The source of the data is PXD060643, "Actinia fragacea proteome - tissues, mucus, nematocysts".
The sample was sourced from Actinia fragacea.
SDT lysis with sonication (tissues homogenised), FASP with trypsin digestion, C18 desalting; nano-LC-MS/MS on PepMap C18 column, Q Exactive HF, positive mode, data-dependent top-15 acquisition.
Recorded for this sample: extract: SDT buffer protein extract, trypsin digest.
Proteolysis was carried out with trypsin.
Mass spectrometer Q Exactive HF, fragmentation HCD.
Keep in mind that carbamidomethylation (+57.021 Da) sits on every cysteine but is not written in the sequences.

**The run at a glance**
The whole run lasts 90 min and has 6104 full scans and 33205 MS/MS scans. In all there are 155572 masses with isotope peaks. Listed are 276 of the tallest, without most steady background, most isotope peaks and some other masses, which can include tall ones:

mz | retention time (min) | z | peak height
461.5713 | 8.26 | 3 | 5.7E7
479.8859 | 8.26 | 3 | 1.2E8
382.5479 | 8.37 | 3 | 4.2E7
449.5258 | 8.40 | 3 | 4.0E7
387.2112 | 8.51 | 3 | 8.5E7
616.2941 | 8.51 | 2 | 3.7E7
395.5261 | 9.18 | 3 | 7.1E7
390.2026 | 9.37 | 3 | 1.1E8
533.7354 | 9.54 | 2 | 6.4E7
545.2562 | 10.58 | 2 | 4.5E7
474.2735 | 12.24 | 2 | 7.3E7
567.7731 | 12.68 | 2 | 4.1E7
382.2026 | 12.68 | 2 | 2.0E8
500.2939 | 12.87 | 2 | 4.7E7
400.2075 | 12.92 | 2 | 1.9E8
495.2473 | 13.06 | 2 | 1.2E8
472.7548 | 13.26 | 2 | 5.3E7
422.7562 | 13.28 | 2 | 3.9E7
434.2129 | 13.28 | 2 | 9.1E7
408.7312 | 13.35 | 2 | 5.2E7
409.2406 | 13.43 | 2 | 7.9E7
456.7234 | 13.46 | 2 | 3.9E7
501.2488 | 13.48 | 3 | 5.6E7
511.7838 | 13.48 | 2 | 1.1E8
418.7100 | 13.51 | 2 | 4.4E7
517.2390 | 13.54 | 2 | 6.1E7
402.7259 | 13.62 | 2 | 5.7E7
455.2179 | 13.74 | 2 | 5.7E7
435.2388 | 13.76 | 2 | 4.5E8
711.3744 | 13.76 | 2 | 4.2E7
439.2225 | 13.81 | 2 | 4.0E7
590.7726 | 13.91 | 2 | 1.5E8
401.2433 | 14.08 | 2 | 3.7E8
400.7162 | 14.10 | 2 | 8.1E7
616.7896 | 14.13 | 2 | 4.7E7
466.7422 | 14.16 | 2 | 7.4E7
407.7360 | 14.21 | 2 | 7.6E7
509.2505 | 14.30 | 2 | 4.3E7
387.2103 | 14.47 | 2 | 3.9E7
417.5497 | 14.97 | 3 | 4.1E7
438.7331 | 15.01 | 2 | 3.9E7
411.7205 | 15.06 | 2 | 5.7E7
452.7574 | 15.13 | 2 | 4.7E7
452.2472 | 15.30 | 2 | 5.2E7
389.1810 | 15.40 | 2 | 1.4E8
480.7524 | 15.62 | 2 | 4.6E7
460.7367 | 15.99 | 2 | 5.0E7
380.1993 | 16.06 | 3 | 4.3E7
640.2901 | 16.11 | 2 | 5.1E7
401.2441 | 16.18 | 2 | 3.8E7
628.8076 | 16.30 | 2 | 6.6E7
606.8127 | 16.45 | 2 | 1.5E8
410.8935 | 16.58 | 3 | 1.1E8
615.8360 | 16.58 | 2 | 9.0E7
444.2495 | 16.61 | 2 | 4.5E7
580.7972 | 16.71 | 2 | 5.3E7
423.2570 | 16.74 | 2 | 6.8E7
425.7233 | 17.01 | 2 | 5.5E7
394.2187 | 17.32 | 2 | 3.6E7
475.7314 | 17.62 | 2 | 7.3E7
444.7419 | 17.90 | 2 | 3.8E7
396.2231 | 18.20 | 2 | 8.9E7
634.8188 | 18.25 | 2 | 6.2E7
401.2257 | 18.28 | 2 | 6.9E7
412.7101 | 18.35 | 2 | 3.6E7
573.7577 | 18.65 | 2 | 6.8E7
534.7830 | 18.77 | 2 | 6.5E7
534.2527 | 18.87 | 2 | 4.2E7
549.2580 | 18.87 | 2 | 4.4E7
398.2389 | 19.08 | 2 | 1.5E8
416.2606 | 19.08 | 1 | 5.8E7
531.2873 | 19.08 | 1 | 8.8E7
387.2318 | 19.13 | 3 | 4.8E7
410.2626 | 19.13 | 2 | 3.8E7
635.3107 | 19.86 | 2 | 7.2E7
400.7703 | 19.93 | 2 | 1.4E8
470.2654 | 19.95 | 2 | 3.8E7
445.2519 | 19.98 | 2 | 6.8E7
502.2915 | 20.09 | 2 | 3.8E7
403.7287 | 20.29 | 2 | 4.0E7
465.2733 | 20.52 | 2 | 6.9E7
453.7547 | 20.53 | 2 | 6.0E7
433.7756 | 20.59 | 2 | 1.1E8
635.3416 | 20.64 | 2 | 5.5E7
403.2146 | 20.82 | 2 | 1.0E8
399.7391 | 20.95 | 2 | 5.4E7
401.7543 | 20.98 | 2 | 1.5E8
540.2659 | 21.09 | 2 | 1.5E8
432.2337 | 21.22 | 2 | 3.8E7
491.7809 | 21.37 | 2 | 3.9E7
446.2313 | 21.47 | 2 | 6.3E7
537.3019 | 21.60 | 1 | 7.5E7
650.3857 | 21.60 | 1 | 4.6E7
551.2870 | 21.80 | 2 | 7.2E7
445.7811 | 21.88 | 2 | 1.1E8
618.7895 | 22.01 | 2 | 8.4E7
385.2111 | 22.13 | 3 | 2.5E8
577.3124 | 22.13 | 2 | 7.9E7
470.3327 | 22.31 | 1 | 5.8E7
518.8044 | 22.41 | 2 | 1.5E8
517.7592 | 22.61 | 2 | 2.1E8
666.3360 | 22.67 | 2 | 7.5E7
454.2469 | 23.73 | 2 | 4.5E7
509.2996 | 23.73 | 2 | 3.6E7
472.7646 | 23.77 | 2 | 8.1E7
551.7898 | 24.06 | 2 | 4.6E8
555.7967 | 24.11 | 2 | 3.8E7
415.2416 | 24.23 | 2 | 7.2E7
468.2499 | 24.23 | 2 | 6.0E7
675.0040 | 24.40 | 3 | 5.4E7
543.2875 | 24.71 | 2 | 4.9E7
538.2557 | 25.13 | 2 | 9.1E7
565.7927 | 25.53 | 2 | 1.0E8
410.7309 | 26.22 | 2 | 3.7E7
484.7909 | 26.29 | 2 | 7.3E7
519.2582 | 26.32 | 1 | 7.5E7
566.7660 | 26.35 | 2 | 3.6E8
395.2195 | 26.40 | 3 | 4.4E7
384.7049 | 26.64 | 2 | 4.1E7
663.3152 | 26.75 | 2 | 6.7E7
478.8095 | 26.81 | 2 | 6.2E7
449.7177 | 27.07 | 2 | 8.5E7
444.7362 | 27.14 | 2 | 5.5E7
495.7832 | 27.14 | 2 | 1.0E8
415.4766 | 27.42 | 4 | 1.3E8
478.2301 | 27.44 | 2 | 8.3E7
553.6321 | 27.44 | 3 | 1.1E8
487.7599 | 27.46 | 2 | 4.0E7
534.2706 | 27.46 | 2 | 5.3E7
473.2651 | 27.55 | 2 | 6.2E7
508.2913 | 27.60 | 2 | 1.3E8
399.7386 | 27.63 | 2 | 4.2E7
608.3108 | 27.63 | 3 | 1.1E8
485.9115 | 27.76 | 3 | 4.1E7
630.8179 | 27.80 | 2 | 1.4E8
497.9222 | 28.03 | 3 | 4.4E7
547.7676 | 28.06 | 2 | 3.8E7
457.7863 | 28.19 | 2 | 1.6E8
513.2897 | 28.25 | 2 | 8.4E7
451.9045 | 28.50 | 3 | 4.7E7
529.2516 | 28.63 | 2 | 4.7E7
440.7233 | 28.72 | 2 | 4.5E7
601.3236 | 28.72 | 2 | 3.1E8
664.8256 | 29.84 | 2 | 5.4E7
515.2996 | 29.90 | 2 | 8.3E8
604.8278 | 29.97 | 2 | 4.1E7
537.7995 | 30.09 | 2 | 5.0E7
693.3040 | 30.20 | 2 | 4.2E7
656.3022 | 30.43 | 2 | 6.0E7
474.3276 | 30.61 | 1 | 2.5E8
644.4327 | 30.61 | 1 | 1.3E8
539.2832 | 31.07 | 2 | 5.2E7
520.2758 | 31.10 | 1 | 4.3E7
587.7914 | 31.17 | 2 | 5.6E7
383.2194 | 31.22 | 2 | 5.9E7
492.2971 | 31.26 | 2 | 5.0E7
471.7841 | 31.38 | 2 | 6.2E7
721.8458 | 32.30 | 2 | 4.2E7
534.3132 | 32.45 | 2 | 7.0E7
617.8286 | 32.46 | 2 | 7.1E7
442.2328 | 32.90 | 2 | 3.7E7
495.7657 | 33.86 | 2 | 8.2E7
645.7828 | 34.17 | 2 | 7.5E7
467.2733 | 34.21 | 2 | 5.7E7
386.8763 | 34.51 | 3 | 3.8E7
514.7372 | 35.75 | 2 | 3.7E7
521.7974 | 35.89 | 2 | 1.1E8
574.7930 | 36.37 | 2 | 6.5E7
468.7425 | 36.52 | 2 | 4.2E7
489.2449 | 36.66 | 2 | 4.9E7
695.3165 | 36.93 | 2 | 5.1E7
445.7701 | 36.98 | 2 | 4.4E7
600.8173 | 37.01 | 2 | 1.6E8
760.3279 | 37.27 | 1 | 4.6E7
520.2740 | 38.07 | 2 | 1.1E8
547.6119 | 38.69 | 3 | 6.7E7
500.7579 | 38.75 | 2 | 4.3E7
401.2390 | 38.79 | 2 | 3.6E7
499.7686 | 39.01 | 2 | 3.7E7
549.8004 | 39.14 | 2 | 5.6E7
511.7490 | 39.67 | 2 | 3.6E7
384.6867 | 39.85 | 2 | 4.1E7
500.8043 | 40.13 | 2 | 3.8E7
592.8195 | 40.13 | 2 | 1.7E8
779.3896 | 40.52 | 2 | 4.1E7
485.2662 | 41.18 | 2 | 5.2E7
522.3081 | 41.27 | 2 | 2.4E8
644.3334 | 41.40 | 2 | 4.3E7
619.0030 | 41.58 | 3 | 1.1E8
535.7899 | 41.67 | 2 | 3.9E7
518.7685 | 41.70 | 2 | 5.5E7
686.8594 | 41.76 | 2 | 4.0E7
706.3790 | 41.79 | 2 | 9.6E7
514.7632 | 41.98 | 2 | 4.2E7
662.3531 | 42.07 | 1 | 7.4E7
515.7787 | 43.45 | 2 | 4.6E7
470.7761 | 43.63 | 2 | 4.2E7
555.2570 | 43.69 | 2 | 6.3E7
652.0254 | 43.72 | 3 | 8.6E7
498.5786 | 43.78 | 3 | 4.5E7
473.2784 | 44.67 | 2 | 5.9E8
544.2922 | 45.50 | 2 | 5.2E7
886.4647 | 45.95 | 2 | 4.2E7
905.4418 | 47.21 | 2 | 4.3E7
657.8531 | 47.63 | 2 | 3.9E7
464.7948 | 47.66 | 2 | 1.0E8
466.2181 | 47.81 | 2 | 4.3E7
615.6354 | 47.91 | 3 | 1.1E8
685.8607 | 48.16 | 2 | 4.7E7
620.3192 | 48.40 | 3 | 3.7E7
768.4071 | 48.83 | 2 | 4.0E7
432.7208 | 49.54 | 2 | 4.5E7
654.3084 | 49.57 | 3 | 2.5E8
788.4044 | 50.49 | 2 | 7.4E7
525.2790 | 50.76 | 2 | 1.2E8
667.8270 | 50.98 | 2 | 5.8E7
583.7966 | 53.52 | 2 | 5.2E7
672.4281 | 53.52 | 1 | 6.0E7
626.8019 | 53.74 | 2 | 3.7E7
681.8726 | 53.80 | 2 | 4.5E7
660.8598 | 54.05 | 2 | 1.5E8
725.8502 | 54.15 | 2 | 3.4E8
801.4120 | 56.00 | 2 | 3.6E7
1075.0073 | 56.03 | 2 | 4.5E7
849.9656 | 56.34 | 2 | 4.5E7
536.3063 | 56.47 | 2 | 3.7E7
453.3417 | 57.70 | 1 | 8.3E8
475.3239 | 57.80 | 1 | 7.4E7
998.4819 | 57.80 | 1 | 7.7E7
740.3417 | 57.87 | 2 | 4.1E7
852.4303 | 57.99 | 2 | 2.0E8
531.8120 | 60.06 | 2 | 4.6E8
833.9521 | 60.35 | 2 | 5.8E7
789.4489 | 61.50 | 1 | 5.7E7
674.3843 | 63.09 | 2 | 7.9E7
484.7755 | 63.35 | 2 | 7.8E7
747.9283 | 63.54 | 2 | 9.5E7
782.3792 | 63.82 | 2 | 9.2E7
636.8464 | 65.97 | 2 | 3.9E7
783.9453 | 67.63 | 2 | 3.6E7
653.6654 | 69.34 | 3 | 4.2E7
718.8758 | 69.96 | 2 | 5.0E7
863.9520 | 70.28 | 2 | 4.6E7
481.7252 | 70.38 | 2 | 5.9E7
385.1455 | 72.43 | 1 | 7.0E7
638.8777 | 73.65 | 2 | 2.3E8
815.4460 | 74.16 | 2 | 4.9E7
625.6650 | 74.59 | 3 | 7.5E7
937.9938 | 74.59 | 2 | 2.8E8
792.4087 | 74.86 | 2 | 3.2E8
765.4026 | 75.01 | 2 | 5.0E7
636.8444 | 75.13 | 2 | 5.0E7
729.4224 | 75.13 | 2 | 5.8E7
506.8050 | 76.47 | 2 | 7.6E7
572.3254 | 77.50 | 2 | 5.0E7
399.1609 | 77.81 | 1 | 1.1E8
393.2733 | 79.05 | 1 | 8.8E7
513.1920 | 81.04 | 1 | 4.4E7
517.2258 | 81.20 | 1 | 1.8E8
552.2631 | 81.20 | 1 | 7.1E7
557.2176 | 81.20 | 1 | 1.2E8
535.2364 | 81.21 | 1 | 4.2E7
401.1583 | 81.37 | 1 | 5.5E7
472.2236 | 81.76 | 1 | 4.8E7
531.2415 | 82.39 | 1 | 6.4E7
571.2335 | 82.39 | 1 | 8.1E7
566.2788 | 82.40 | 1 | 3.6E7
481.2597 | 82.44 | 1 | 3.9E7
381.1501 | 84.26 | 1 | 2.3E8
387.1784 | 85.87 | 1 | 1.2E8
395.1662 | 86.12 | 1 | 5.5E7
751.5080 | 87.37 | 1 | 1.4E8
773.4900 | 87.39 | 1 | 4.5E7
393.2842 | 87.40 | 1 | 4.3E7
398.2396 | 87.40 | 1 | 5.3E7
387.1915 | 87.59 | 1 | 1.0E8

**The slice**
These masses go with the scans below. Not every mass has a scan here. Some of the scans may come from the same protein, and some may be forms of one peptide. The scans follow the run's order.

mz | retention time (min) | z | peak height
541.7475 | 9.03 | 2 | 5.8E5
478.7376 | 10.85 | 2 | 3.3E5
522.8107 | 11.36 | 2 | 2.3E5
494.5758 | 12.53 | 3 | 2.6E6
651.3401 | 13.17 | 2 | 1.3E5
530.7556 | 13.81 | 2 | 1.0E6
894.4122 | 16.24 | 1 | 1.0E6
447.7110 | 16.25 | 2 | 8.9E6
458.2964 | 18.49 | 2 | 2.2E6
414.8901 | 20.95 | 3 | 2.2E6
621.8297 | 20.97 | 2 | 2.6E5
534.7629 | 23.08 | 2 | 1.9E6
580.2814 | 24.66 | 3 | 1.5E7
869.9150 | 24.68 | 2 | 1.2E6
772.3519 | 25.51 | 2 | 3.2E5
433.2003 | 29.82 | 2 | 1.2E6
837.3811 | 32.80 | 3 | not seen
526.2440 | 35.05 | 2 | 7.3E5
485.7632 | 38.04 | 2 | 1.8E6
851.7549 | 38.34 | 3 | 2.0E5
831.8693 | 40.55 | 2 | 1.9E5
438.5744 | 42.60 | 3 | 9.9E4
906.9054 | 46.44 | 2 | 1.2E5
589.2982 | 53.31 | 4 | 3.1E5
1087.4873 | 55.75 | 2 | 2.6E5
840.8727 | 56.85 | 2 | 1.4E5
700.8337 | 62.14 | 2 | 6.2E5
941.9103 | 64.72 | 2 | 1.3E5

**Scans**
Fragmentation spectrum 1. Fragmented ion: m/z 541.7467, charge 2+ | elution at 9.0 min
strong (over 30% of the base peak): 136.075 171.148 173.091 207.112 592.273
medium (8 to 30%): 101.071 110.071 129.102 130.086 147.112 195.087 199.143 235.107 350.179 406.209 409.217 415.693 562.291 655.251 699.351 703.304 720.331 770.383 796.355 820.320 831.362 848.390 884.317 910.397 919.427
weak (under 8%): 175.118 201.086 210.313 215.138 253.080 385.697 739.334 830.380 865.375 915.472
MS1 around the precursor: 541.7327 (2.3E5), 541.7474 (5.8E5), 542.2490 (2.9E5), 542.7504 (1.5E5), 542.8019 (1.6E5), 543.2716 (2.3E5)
Sequence: YAQQGECVK
Confidence: 99%
Protein: Metalloendopeptidase (LOC116301183, A0A6P8IH27, Actinia tenebrosa)
Ion assignments: 147.112 y1; 406.209 y3; 592.273 y5; 720.331 y6; 848.390 y7; 919.427 y8; 235.107 b2; 129.102 y1-H2O; 130.086 y1-NH3; 703.304 y6-NH3; 830.380 y7-H2O; 831.362 y7-NH3; 415.693 y7-H2O++; 207.112 a2; 101.071 Q immonium; 136.075 Y immonium

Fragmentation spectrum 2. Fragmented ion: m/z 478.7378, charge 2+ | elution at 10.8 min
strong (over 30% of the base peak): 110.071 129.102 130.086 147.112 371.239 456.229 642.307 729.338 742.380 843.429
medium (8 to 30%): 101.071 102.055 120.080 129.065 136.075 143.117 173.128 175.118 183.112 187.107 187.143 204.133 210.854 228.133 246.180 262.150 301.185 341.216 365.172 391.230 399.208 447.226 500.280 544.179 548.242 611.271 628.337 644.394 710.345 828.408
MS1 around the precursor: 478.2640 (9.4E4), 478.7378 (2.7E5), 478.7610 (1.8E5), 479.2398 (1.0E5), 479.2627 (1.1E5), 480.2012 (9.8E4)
Sequence: GAVSWGHSR
Confidence: 99%
Protein: Uncharacterized protein LOC116307994 (LOC116307994, A0A6P8JC88, Actinia tenebrosa)
Ion assignments: 175.118 y1; 262.150 y2; 399.208 y3; 456.229 y4; 642.307 y5; 729.338 y6; 365.172 y6++; 828.408 y7; 129.065 b2; 228.133 b3; 101.071 a2; 110.071 H immonium

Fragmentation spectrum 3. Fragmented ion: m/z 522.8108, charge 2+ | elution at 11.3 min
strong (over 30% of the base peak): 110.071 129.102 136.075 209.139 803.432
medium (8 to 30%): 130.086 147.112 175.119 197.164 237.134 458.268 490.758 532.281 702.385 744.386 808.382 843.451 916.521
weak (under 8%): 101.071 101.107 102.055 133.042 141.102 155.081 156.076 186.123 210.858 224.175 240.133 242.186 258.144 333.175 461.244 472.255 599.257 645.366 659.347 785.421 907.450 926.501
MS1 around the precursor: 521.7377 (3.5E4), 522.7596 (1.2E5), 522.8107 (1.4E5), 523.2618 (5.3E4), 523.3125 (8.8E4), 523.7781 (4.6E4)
Sequence: KITGIATQGR
Confidence: 99%
Protein: Metalloendopeptidase (LOC116301183, A0A6P8IH27, Actinia tenebrosa)
Ion assignments: 175.119 y1; 461.244 y4; 532.281 y5; 645.366 y6; 702.385 y7; 803.432 y8; 916.521 y9; 242.186 b2; 785.421 y8-H2O; 224.175 b2-H2O; 101.107 a1; 101.071 Q immonium

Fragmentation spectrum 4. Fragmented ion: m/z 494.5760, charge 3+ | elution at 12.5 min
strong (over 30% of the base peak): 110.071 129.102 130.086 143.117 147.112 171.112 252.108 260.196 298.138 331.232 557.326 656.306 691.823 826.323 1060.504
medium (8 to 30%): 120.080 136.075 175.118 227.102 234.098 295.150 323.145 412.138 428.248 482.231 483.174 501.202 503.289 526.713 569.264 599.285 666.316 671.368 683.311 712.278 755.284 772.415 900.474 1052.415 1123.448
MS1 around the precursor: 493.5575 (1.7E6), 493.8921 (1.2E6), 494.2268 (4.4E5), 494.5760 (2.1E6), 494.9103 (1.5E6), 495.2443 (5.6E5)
Sequence: VAGGHCQTNPEALK
Confidence: 99%
Protein: Metalloendopeptidase (LOC116301183, A0A6P8IH27, Actinia tenebrosa)
Ion assignments: 147.112 y1; 260.196 y2; 331.232 y3; 557.326 y5; 671.368 y6; 772.415 y7; 900.474 y8; 1060.504 y9; 599.285 y10++; 656.306 y12++; 691.823 y13++; 171.112 b2; 129.102 y1-H2O; 130.086 y1-NH3; 683.311 y13-NH3++; 143.117 a2; 227.102 internal PE; 252.108 internal GGH; 298.138 internal PEA; 323.145 internal AGGH; 412.138 internal GGHC; 483.174 internal GHCQ; 110.071 H immonium

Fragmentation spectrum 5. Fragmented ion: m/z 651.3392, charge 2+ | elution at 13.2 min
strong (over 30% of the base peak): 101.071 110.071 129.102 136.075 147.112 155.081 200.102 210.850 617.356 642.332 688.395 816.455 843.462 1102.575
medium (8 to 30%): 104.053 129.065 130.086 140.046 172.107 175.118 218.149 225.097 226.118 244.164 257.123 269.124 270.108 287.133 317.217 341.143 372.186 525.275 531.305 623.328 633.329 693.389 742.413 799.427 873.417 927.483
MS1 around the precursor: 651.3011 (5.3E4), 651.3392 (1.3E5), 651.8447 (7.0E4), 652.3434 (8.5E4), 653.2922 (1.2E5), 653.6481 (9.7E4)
Sequence: QASAQQATAQVAK
Confidence: 99%
Protein: Septin (LOC116290636, A0A6P8HEZ4, Actinia tenebrosa)
Ion assignments: 147.112 y1; 218.149 y2; 317.217 y3; 617.356 y6; 688.395 y7; 816.455 y8; 1102.575 y11; 200.102 b2; 287.133 b3; 129.102 y1-H2O; 130.086 y1-NH3; 799.427 y8-NH3; 927.483 y9-NH3; 269.124 b3-H2O; 270.108 b3-NH3; 341.143 b4-NH3; 101.071 a1; 172.107 a2; 642.332 p-H2O++; 257.123 internal QQ; 372.186 internal QATA

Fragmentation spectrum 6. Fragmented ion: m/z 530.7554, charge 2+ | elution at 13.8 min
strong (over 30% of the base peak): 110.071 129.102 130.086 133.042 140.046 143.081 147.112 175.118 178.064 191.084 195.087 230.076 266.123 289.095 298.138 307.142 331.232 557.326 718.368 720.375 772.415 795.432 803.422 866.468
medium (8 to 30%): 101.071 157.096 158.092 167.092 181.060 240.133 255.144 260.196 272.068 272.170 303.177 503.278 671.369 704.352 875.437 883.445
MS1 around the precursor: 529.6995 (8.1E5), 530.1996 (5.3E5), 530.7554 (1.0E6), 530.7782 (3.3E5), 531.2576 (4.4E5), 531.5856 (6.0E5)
Relative to scan 4, the neutral mass is about 421.21 Da lighter. The peaks in common include that scan's y1, y2, y3, y5, y6 and y7.
Sequence: CQTNPEALK
Confidence: 99%
Protein: Metalloendopeptidase (LOC116301183, A0A6P8IH27, Actinia tenebrosa)
Ion assignments: 147.112 y1; 260.196 y2; 331.232 y3; 557.326 y5; 671.369 y6; 772.415 y7; 289.095 b2; 129.102 y1-H2O; 130.086 y1-NH3; 883.445 y8-NH3; 272.068 b2-NH3; 133.042 a1; 298.138 internal PEA; 101.071 Q immonium

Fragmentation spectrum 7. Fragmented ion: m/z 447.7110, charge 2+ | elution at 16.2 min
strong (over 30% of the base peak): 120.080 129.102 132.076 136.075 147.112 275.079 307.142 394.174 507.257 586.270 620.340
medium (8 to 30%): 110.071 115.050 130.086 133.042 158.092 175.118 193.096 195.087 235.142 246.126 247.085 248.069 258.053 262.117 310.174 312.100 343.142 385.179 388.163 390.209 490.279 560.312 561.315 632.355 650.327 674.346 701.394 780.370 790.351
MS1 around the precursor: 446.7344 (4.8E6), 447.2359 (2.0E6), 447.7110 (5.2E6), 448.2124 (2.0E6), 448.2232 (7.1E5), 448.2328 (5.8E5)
Sequence: NCLISCK
Confidence: 99%
Protein: Metalloendopeptidase (LOC116301183, A0A6P8IH27, Actinia tenebrosa)
Ion assignments: 147.112 y1; 307.142 y2; 394.174 y3; 507.257 y4; 620.340 y5; 780.370 y6; 275.079 b2; 388.163 b3; 129.102 y1-H2O; 130.086 y1-NH3; 258.053 b2-NH3; 247.085 a2; 248.069 internal SC; 133.042 C(cam) immonium

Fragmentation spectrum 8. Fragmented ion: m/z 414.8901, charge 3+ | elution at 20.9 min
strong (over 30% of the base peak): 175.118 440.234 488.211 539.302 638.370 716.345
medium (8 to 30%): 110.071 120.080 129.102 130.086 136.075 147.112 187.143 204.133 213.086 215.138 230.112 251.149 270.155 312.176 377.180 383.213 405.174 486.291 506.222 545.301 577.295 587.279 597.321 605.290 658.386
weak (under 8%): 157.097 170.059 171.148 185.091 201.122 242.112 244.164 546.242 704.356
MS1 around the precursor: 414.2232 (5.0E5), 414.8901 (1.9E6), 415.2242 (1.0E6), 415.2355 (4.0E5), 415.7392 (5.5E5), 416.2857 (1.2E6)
Sequence: PSGYTVVVGAHR
Confidence: 99%
Protein: Uncharacterized protein LOC116307994 (LOC116307994, A0A6P8JC88, Actinia tenebrosa)
Ion assignments: 175.118 y1; 312.176 y2; 383.213 y3; 440.234 y4; 539.302 y5; 270.155 y5++; 638.370 y6; 185.091 b2; 242.112 b3; 405.174 b4; 506.222 b5; 605.290 b6; 704.356 b7; 488.211 b5-H2O; 587.279 b6-H2O; 157.097 a2; 377.180 a4; 577.295 a6; 201.122 internal TV; 110.071 H immonium; 136.075 Y immonium

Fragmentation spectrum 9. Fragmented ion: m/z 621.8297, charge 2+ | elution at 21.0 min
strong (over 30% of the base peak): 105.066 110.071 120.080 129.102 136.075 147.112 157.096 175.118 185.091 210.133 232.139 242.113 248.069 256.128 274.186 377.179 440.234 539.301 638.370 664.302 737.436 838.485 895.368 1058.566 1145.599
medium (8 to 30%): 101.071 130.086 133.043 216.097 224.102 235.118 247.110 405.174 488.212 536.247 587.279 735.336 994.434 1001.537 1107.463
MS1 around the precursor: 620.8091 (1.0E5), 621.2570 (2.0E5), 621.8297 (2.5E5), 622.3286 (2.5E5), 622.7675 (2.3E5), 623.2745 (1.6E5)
The same neutral mass as scan 8, in a different charge state and at about the same time. Shared peaks include that scan's b2, b3, b4, y1, y4, y5 and y6.
Sequence: PSGYTVVVGAHR
Confidence: 95%
Protein: Uncharacterized protein LOC116307994 (LOC116307994, A0A6P8JC88, Actinia tenebrosa)
Ion assignments: 175.118 y1; 440.234 y4; 539.301 y5; 638.370 y6; 737.436 y7; 838.485 y8; 1001.537 y9; 1058.566 y10; 1145.599 y11; 185.091 b2; 242.113 b3; 405.174 b4; 224.102 b3-H2O; 488.212 b5-H2O; 587.279 b6-H2O; 157.096 a2; 377.179 a4; 110.071 H immonium; 136.075 Y immonium

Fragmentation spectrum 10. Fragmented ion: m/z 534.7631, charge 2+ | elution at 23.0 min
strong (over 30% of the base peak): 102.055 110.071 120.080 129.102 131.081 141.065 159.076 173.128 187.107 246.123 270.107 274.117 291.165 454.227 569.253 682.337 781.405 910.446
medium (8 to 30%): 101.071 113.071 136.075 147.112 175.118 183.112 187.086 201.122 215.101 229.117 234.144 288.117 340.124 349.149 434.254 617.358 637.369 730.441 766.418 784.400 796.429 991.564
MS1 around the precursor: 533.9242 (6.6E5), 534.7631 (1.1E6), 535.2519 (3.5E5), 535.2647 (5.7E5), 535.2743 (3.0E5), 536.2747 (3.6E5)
Sequence: GTEVIDYGSK
Confidence: 99%
Protein: Metalloendopeptidase (LOC116301183, A0A6P8IH27, Actinia tenebrosa)
Ion assignments: 147.112 y1; 234.144 y2; 291.165 y3; 454.227 y4; 569.253 y5; 682.337 y6; 781.405 y7; 910.446 y8; 159.076 b2; 288.117 b3; 129.102 y1-H2O; 141.065 b2-H2O; 270.107 b3-H2O; 131.081 a2; 201.122 internal EV-CO; 229.117 internal EV; 102.055 E immonium; 136.075 Y immonium

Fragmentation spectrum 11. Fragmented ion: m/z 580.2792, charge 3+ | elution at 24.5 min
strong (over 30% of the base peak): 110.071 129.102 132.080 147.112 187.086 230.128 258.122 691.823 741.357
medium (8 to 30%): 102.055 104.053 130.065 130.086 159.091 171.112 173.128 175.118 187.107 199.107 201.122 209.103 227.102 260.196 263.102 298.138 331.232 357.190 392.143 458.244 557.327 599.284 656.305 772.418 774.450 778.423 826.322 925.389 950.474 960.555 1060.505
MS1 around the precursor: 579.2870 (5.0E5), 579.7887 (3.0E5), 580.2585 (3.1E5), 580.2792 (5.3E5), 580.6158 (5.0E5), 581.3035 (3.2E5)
Relative to scan 4, the neutral mass is about 257.11 Da heavier. The peaks in common include that scan's y2, y3, y5, y7, y9, y10++, y12++ and y13++.
Sequence: AWVAGGHCQTNPEALK
Confidence: 99%
Protein: Metalloendopeptidase (LOC116301183, A0A6P8IH27, Actinia tenebrosa)
Ion assignments: 147.112 y1; 260.196 y2; 331.232 y3; 557.327 y5; 772.418 y7; 1060.505 y9; 599.284 y10++; 656.305 y12++; 691.823 y13++; 741.357 y14++; 258.122 b2; 357.190 b3; 129.102 y1-H2O; 130.086 y1-NH3; 230.128 a2; 171.112 internal VA; 199.107 internal PE-CO; 227.102 internal PE; 298.138 internal PEA; 102.055 E immonium; 110.071 H immonium; 159.091 W immonium

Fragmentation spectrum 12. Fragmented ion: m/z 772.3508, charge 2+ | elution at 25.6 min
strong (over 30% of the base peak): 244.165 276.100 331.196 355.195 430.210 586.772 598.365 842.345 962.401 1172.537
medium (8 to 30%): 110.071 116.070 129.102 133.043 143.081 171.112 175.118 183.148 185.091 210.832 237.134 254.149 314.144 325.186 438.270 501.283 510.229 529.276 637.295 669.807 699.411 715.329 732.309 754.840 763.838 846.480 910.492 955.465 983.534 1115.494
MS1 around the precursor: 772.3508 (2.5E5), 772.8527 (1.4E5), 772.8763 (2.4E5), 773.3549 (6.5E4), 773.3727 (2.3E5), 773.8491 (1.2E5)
Sequence: NGNCDHFTPVLNR
Confidence: 99%
Protein: Metalloendopeptidase (LOC116301183, A0A6P8IH27, Actinia tenebrosa)
Ion assignments: 175.118 y1; 598.365 y5; 699.411 y6; 846.480 y7; 983.534 y8; 715.329 y12++; 763.838 p-NH3++; 110.071 H immonium; 133.043 C(cam) immonium

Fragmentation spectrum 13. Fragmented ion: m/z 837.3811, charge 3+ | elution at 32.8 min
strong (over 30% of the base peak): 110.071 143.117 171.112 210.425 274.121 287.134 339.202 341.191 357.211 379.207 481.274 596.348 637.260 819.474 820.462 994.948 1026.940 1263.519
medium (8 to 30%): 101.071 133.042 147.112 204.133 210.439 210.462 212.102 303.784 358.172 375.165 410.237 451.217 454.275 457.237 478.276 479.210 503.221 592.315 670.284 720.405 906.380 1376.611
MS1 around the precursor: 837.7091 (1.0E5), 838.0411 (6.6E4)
Sequence: VATGQPNYQSSLGCGM(ox)CVEIHGK as its M+1 isotope
Confidence: 90%
Protein: Uncharacterized protein LOC116306272 (LOC116306272, A0A6P8IXM4, Actinia tenebrosa)
Ion assignments: 147.112 y1; 204.133 y2; 341.191 y3; 454.275 y4; 1263.519 y11; 1376.611 y12; 1026.940 y18++; 171.112 b2; 457.237 b5; 994.948 y18-CH4SO++; 143.117 a2; 287.134 internal TGQ; 358.172 internal ATGQ; 375.165 internal PNY; 503.221 internal QPNY; 101.071 Q immonium; 110.071 H immonium; 133.042 C(cam) immonium

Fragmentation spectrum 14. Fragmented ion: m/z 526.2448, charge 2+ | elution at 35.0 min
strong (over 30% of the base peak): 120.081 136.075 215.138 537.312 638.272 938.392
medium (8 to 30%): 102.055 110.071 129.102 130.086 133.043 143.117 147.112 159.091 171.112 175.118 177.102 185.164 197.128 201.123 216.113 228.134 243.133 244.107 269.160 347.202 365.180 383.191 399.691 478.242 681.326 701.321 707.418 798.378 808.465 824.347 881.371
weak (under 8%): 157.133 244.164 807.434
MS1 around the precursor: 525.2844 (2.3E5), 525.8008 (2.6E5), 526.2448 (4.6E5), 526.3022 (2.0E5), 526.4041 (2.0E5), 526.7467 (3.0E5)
Sequence: IGGWCMTAR
Confidence: 99%
Protein: Metalloendopeptidase (LOC116301183, A0A6P8IH27, Actinia tenebrosa)
Ion assignments: 175.118 y1; 347.202 y3; 478.242 y4; 638.272 y5; 824.347 y6; 881.371 y7; 938.392 y8; 171.112 b2; 228.134 b3; 143.117 a2; 133.043 C(cam) immonium; 159.091 W immonium

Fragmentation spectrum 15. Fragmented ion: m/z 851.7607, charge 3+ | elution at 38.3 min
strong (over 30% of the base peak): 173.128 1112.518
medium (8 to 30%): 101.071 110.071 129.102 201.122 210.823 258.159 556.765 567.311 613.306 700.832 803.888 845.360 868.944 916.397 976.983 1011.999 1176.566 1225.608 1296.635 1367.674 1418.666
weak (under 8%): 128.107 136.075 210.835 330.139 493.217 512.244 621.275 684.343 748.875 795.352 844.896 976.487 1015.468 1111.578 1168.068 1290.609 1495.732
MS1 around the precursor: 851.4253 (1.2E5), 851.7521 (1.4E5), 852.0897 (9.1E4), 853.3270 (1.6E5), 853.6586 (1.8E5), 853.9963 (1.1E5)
Sequence: TVGGGSAANTLQQAALPVASHQACSR as its M+1 isotope
Confidence: 90%
Ion assignments: 493.217 y4; 621.275 y5; 845.360 y7; 916.397 y8; 1015.468 y9; 1112.518 y10; 556.765 y10++; 1225.608 y11; 613.306 y11++; 1296.635 y12; 1367.674 y13; 684.343 y13++; 1495.732 y14; 868.944 y16++; 976.487 y18++; 1011.999 y19++; 1176.566 y24++; 201.122 b2; 803.888 y15-NH3++; 1168.068 y24-NH3++; 512.244 b7-H2O; 173.128 a2; 101.071 Q immonium; 110.071 H immonium; 976.983 y18++ isotope

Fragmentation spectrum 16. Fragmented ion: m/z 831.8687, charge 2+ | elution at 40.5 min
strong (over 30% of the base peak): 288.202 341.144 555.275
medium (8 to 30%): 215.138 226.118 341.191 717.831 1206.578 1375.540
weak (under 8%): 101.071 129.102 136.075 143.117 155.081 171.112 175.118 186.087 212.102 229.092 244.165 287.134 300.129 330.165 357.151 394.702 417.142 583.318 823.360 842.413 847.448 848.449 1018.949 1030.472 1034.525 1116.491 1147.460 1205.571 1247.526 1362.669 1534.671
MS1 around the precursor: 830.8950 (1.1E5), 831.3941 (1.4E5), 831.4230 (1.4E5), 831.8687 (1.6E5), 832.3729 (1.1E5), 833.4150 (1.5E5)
Sequence: QSSLGCGMCVEIHGK
Confidence: 85%
Protein: Uncharacterized protein LOC116306272 (LOC116306272, A0A6P8IXM4, Actinia tenebrosa)
Ion assignments: 341.191 y3; 583.318 y5; 842.413 y7; 1030.472 y9; 1247.526 y11; 1534.671 y14; 129.102 y1-H2O; 101.071 a1; 823.360 p-NH3++

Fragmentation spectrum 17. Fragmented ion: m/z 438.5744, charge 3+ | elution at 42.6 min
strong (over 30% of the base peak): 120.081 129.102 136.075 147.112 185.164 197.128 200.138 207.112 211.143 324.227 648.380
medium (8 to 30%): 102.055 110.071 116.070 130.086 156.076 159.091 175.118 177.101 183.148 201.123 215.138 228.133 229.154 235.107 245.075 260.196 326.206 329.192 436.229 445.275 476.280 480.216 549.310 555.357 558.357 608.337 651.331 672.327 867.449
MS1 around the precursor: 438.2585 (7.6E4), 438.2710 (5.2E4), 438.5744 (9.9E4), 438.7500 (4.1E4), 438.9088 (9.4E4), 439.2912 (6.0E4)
Sequence: SLFVEYKVNSK
Confidence: 75%
Protein: Uncharacterized protein LOC116296305 (LOC116296305, A0A6P8I638, Actinia tenebrosa), if the peptide is right
Ion assignments: 147.112 y1; 201.123 b2; 867.449 b7; 129.102 y1-H2O; 130.086 y1-NH3; 102.055 E immonium; 120.081 F immonium; 136.075 Y immonium

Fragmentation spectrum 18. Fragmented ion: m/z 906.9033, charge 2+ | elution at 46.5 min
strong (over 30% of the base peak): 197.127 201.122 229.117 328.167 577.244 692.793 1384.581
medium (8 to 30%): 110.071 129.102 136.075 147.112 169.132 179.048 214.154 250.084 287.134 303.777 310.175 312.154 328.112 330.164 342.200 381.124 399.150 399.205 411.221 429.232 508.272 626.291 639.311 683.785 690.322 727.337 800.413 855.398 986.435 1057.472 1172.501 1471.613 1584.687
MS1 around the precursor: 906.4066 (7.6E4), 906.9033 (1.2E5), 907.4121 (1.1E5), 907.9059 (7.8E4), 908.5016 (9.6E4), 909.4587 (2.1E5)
Sequence: VELSPDDAMQTNAMYK
Confidence: 99%
Protein: Metalloendopeptidase (LOC116301183, A0A6P8IH27, Actinia tenebrosa)
Ion assignments: 147.112 y1; 310.175 y2; 626.291 y5; 727.337 y6; 855.398 y7; 986.435 y8; 1057.472 y9; 1172.501 y10; 1384.581 y12; 692.793 y12++; 1471.613 y13; 1584.687 y14; 229.117 b2; 342.200 b3; 429.232 b4; 129.102 y1-H2O; 683.785 y12-H2O++; 411.221 b4-H2O; 508.272 b5-H2O; 201.122 a2; 287.134 internal TNA; 312.154 internal ELS-H2O; 328.112 internal PDD; 330.164 internal ELS; 399.150 internal PDDA; 136.075 Y immonium

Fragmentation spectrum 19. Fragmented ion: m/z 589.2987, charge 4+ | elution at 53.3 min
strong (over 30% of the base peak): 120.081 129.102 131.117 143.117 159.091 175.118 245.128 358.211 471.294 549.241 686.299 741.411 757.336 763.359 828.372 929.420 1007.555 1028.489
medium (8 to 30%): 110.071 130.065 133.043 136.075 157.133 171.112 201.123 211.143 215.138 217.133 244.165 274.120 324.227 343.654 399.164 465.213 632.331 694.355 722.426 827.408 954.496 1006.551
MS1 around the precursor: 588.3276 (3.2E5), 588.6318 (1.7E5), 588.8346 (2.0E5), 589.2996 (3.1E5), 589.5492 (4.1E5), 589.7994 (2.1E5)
Sequence: ICGGSLIKPDWVVTAAHCVDR
Confidence: 99%
Protein: Uncharacterized protein LOC116307994 (LOC116307994, A0A6P8JC88, Actinia tenebrosa)
Ion assignments: 175.118 y1; 549.241 y4; 686.299 y5; 343.654 y5++; 757.336 y6; 828.372 y7; 929.420 y8; 465.213 y8++; 1028.489 y9; 763.359 y13++; 827.408 y14++; 694.355 y19+++; 274.120 b2; 399.164 internal PDW; 110.071 H immonium; 133.043 C(cam) immonium; 159.091 W immonium

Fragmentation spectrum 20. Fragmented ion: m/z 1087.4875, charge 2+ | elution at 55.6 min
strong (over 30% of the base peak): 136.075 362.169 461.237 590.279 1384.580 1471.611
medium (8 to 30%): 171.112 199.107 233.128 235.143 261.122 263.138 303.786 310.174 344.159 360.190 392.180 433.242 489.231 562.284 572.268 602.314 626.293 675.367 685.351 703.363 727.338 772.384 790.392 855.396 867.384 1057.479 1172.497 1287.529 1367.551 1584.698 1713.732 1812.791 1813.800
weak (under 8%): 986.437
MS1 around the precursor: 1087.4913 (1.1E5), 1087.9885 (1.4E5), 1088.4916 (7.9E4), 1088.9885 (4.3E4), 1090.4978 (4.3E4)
Against scan 18, the neutral mass is about 361.17 Da heavier. Recurring here: scan 18's y6, y7, y8, y9, y10, y12, y13 and y14. Shifted by that mass: that scan's b2 to 590.279 (b5 here), b3 to 703.363 (b6 here), b4 to 790.392 (b7 here).
Sequence: TPYVELSPDDAMQTNAMYK
Confidence: 99%
Protein: Metalloendopeptidase (LOC116301183, A0A6P8IH27, Actinia tenebrosa)
Ion assignments: 310.174 y2; 626.293 y5; 727.338 y6; 855.396 y7; 986.437 y8; 1057.479 y9; 1172.497 y10; 1287.529 y11; 1384.580 y12; 1471.611 y13; 1584.698 y14; 1713.732 y15; 1812.791 y16; 199.107 b2; 362.169 b3; 461.237 b4; 590.279 b5; 703.363 b6; 790.392 b7; 1367.551 y12-NH3; 344.159 b3-H2O; 572.268 b5-H2O; 685.351 b6-H2O; 772.384 b7-H2O; 171.112 a2; 433.242 a4; 562.284 a5; 675.367 a6; 233.128 internal PY-CO; 235.143 internal YV-CO; 261.122 internal PY; 263.138 internal YV; 360.190 internal PYV; 392.180 internal YVE; 489.231 internal PYVE; 602.314 internal PYVEL; 136.075 Y immonium; 1813.800 y16 isotope

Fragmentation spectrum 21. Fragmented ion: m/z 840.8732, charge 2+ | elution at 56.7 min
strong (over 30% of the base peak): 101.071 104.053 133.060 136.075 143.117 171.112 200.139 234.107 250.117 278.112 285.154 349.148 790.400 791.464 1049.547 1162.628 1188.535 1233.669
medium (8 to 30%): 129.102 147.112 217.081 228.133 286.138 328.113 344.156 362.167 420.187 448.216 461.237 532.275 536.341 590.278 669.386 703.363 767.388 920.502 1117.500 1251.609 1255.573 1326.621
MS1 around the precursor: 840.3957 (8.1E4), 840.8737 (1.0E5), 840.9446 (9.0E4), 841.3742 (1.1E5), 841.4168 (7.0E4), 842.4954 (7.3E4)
Compared with scan 20, this peptide measures about 493.23 Da lighter. Shared peaks include that scan's b3, b4, b5, b6 and b7. Shifted by that mass: that scan's y5 to 133.060 (y1 here), y6 to 234.107 (y2 here).
Sequence: TPYVELSPDDAMQTN
Confidence: 99%
Protein: Metalloendopeptidase (LOC116301183, A0A6P8IH27, Actinia tenebrosa)
Ion assignments: 133.060 y1; 234.107 y2; 362.167 b3; 461.237 b4; 590.278 b5; 703.363 b6; 790.400 b7; 1117.500 b10; 1188.535 b11; 217.081 y2-NH3; 344.156 b3-H2O; 171.112 a2; 328.113 internal PDD; 101.071 Q immonium; 104.053 M immonium; 136.075 Y immonium

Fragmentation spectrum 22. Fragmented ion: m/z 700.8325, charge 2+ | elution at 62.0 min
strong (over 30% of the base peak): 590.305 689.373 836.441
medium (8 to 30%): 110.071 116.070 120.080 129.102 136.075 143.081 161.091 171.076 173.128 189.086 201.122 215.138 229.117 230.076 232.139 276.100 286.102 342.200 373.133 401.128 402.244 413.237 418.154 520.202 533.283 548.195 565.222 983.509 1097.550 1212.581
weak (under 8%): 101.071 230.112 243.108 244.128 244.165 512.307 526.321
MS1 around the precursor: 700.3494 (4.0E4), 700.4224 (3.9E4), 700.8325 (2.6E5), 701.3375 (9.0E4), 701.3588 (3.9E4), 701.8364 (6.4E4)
Sequence: STDNFFVGMGLGR
Confidence: 99%
Protein: Uncharacterized protein LOC116306272 (LOC116306272, A0A6P8IXM4, Actinia tenebrosa)
Ion assignments: 232.139 y2; 402.244 y4; 533.283 y5; 590.305 y6; 689.373 y7; 836.441 y8; 983.509 y9; 1097.550 y10; 1212.581 y11; 189.086 b2; 418.154 b4; 565.222 b5; 171.076 b2-H2O; 286.102 b3-H2O; 401.128 b4-NH3; 548.195 b5-NH3; 161.091 a2; 230.076 internal DN; 120.080 F immonium

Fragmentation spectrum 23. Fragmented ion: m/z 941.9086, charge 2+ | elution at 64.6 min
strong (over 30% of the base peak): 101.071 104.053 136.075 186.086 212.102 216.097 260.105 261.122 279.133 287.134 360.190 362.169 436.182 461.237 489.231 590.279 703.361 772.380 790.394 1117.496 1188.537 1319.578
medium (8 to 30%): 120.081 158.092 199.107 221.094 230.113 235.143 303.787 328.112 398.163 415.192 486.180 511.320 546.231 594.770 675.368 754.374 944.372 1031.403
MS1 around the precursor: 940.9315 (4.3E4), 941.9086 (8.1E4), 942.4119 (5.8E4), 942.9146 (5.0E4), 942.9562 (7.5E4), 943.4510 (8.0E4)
Compared with scan 21, this peptide measures about 202.07 Da heavier. Shared peaks include scan 21's b3, b4, b5, b6, b7, b10 and b11. Moved by the same mass: that scan's y2 to 436.182 (y4 here).
Sequence: TPYVELSPDDAMQTNAM
Confidence: 99%
Protein: Metalloendopeptidase (LOC116301183, A0A6P8IH27, Actinia tenebrosa)
Ion assignments: 221.094 y2; 436.182 y4; 199.107 b2; 362.169 b3; 461.237 b4; 590.279 b5; 703.361 b6; 790.394 b7; 1117.496 b10; 1188.537 b11; 1319.578 b12; 546.231 y5-H2O; 772.380 b7-H2O; 675.368 a6; 158.092 internal NA-CO; 186.086 internal NA; 212.102 internal QT-H2O; 216.097 internal TN; 230.113 internal QT; 260.105 internal MQ; 261.122 internal PY; 287.134 internal TNA; 328.112 internal PDD; 360.190 internal PYV; 415.192 internal QTNA; 489.231 internal PYVE; 101.071 Q immonium; 104.053 M immonium; 136.075 Y immonium

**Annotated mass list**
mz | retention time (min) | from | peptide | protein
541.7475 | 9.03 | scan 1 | YAQQGECVK | Metalloendopeptidase (A0A6P8IH27)
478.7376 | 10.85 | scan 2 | GAVSWGHSR | Uncharacterized protein LOC116307994 (A0A6P8JC88)
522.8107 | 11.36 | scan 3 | KITGIATQGR | Metalloendopeptidase (A0A6P8IH27)
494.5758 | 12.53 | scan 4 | VAGGHCQTNPEALK | Metalloendopeptidase (A0A6P8IH27)
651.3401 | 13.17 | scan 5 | QASAQQATAQVAK | Septin (A0A6P8HEZ4)
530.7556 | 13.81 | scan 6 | CQTNPEALK | Metalloendopeptidase (A0A6P8IH27)
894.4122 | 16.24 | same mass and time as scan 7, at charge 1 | NCLISCK | Metalloendopeptidase (A0A6P8IH27)
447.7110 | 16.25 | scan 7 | NCLISCK | Metalloendopeptidase (A0A6P8IH27)
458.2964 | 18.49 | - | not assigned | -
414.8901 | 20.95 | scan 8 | PSGYTVVVGAHR | Uncharacterized protein LOC116307994 (A0A6P8JC88)
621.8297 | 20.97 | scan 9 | PSGYTVVVGAHR | Uncharacterized protein LOC116307994 (A0A6P8JC88)
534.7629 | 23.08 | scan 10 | GTEVIDYGSK | Metalloendopeptidase (A0A6P8IH27)
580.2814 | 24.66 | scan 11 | AWVAGGHCQTNPEALK | Metalloendopeptidase (A0A6P8IH27)
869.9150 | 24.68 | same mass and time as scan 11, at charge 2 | AWVAGGHCQTNPEALK | Metalloendopeptidase (A0A6P8IH27)
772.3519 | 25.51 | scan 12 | NGNCDHFTPVLNR | Metalloendopeptidase (A0A6P8IH27)
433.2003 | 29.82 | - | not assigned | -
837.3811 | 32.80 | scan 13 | VATGQPNYQSSLGCGM(ox)CVEIHGK as its M+1 isotope | Uncharacterized protein LOC116306272 (A0A6P8IXM4)
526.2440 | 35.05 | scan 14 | IGGWCMTAR | Metalloendopeptidase (A0A6P8IH27)
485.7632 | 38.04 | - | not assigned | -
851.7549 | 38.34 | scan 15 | TVGGGSAANTLQQAALPVASHQACSR as its M+1 isotope | -
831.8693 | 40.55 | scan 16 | QSSLGCGMCVEIHGK | Uncharacterized protein LOC116306272 (A0A6P8IXM4)
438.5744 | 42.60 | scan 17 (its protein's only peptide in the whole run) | SLFVEYKVNSK (uncertain) | Uncharacterized protein LOC116296305 (A0A6P8I638), if the peptide is right (rests on one peptide)
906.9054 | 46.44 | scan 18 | VELSPDDAMQTNAMYK | Metalloendopeptidase (A0A6P8IH27)
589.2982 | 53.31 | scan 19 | ICGGSLIKPDWVVTAAHCVDR | Uncharacterized protein LOC116307994 (A0A6P8JC88)
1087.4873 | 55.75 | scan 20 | TPYVELSPDDAMQTNAMYK | Metalloendopeptidase (A0A6P8IH27)
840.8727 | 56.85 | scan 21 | TPYVELSPDDAMQTN | Metalloendopeptidase (A0A6P8IH27)
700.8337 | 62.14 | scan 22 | STDNFFVGMGLGR | Uncharacterized protein LOC116306272 (A0A6P8IXM4)
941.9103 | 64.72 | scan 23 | TPYVELSPDDAMQTNAM | Metalloendopeptidase (A0A6P8IH27)

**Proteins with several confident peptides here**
- Scans 1, 3, 4, 6, 7, 10, 11, 12, 14, 18, 20, 21 and 23: 13 peptides of Metalloendopeptidase (LOC116301183, A0A6P8IH27, Actinia tenebrosa). These scans cover residues 206-215, 247-265, 343-358, 448-456, 463-469, 532-540, 555-564 and 593-605 of its 637 residues.
- Scans 2, 8, 9 and 19: 3 peptides of Uncharacterized protein LOC116307994 (LOC116307994, A0A6P8JC88, Actinia tenebrosa). These scans cover residues 364-384, 388-399 and 1164-1172 of its 1254 residues.
- Scans 13, 16 and 22: 3 peptides of Uncharacterized protein LOC116306272 (LOC116306272, A0A6P8IXM4, Actinia tenebrosa). These scans cover residues 76-98 and 197-209 of its 376 residues.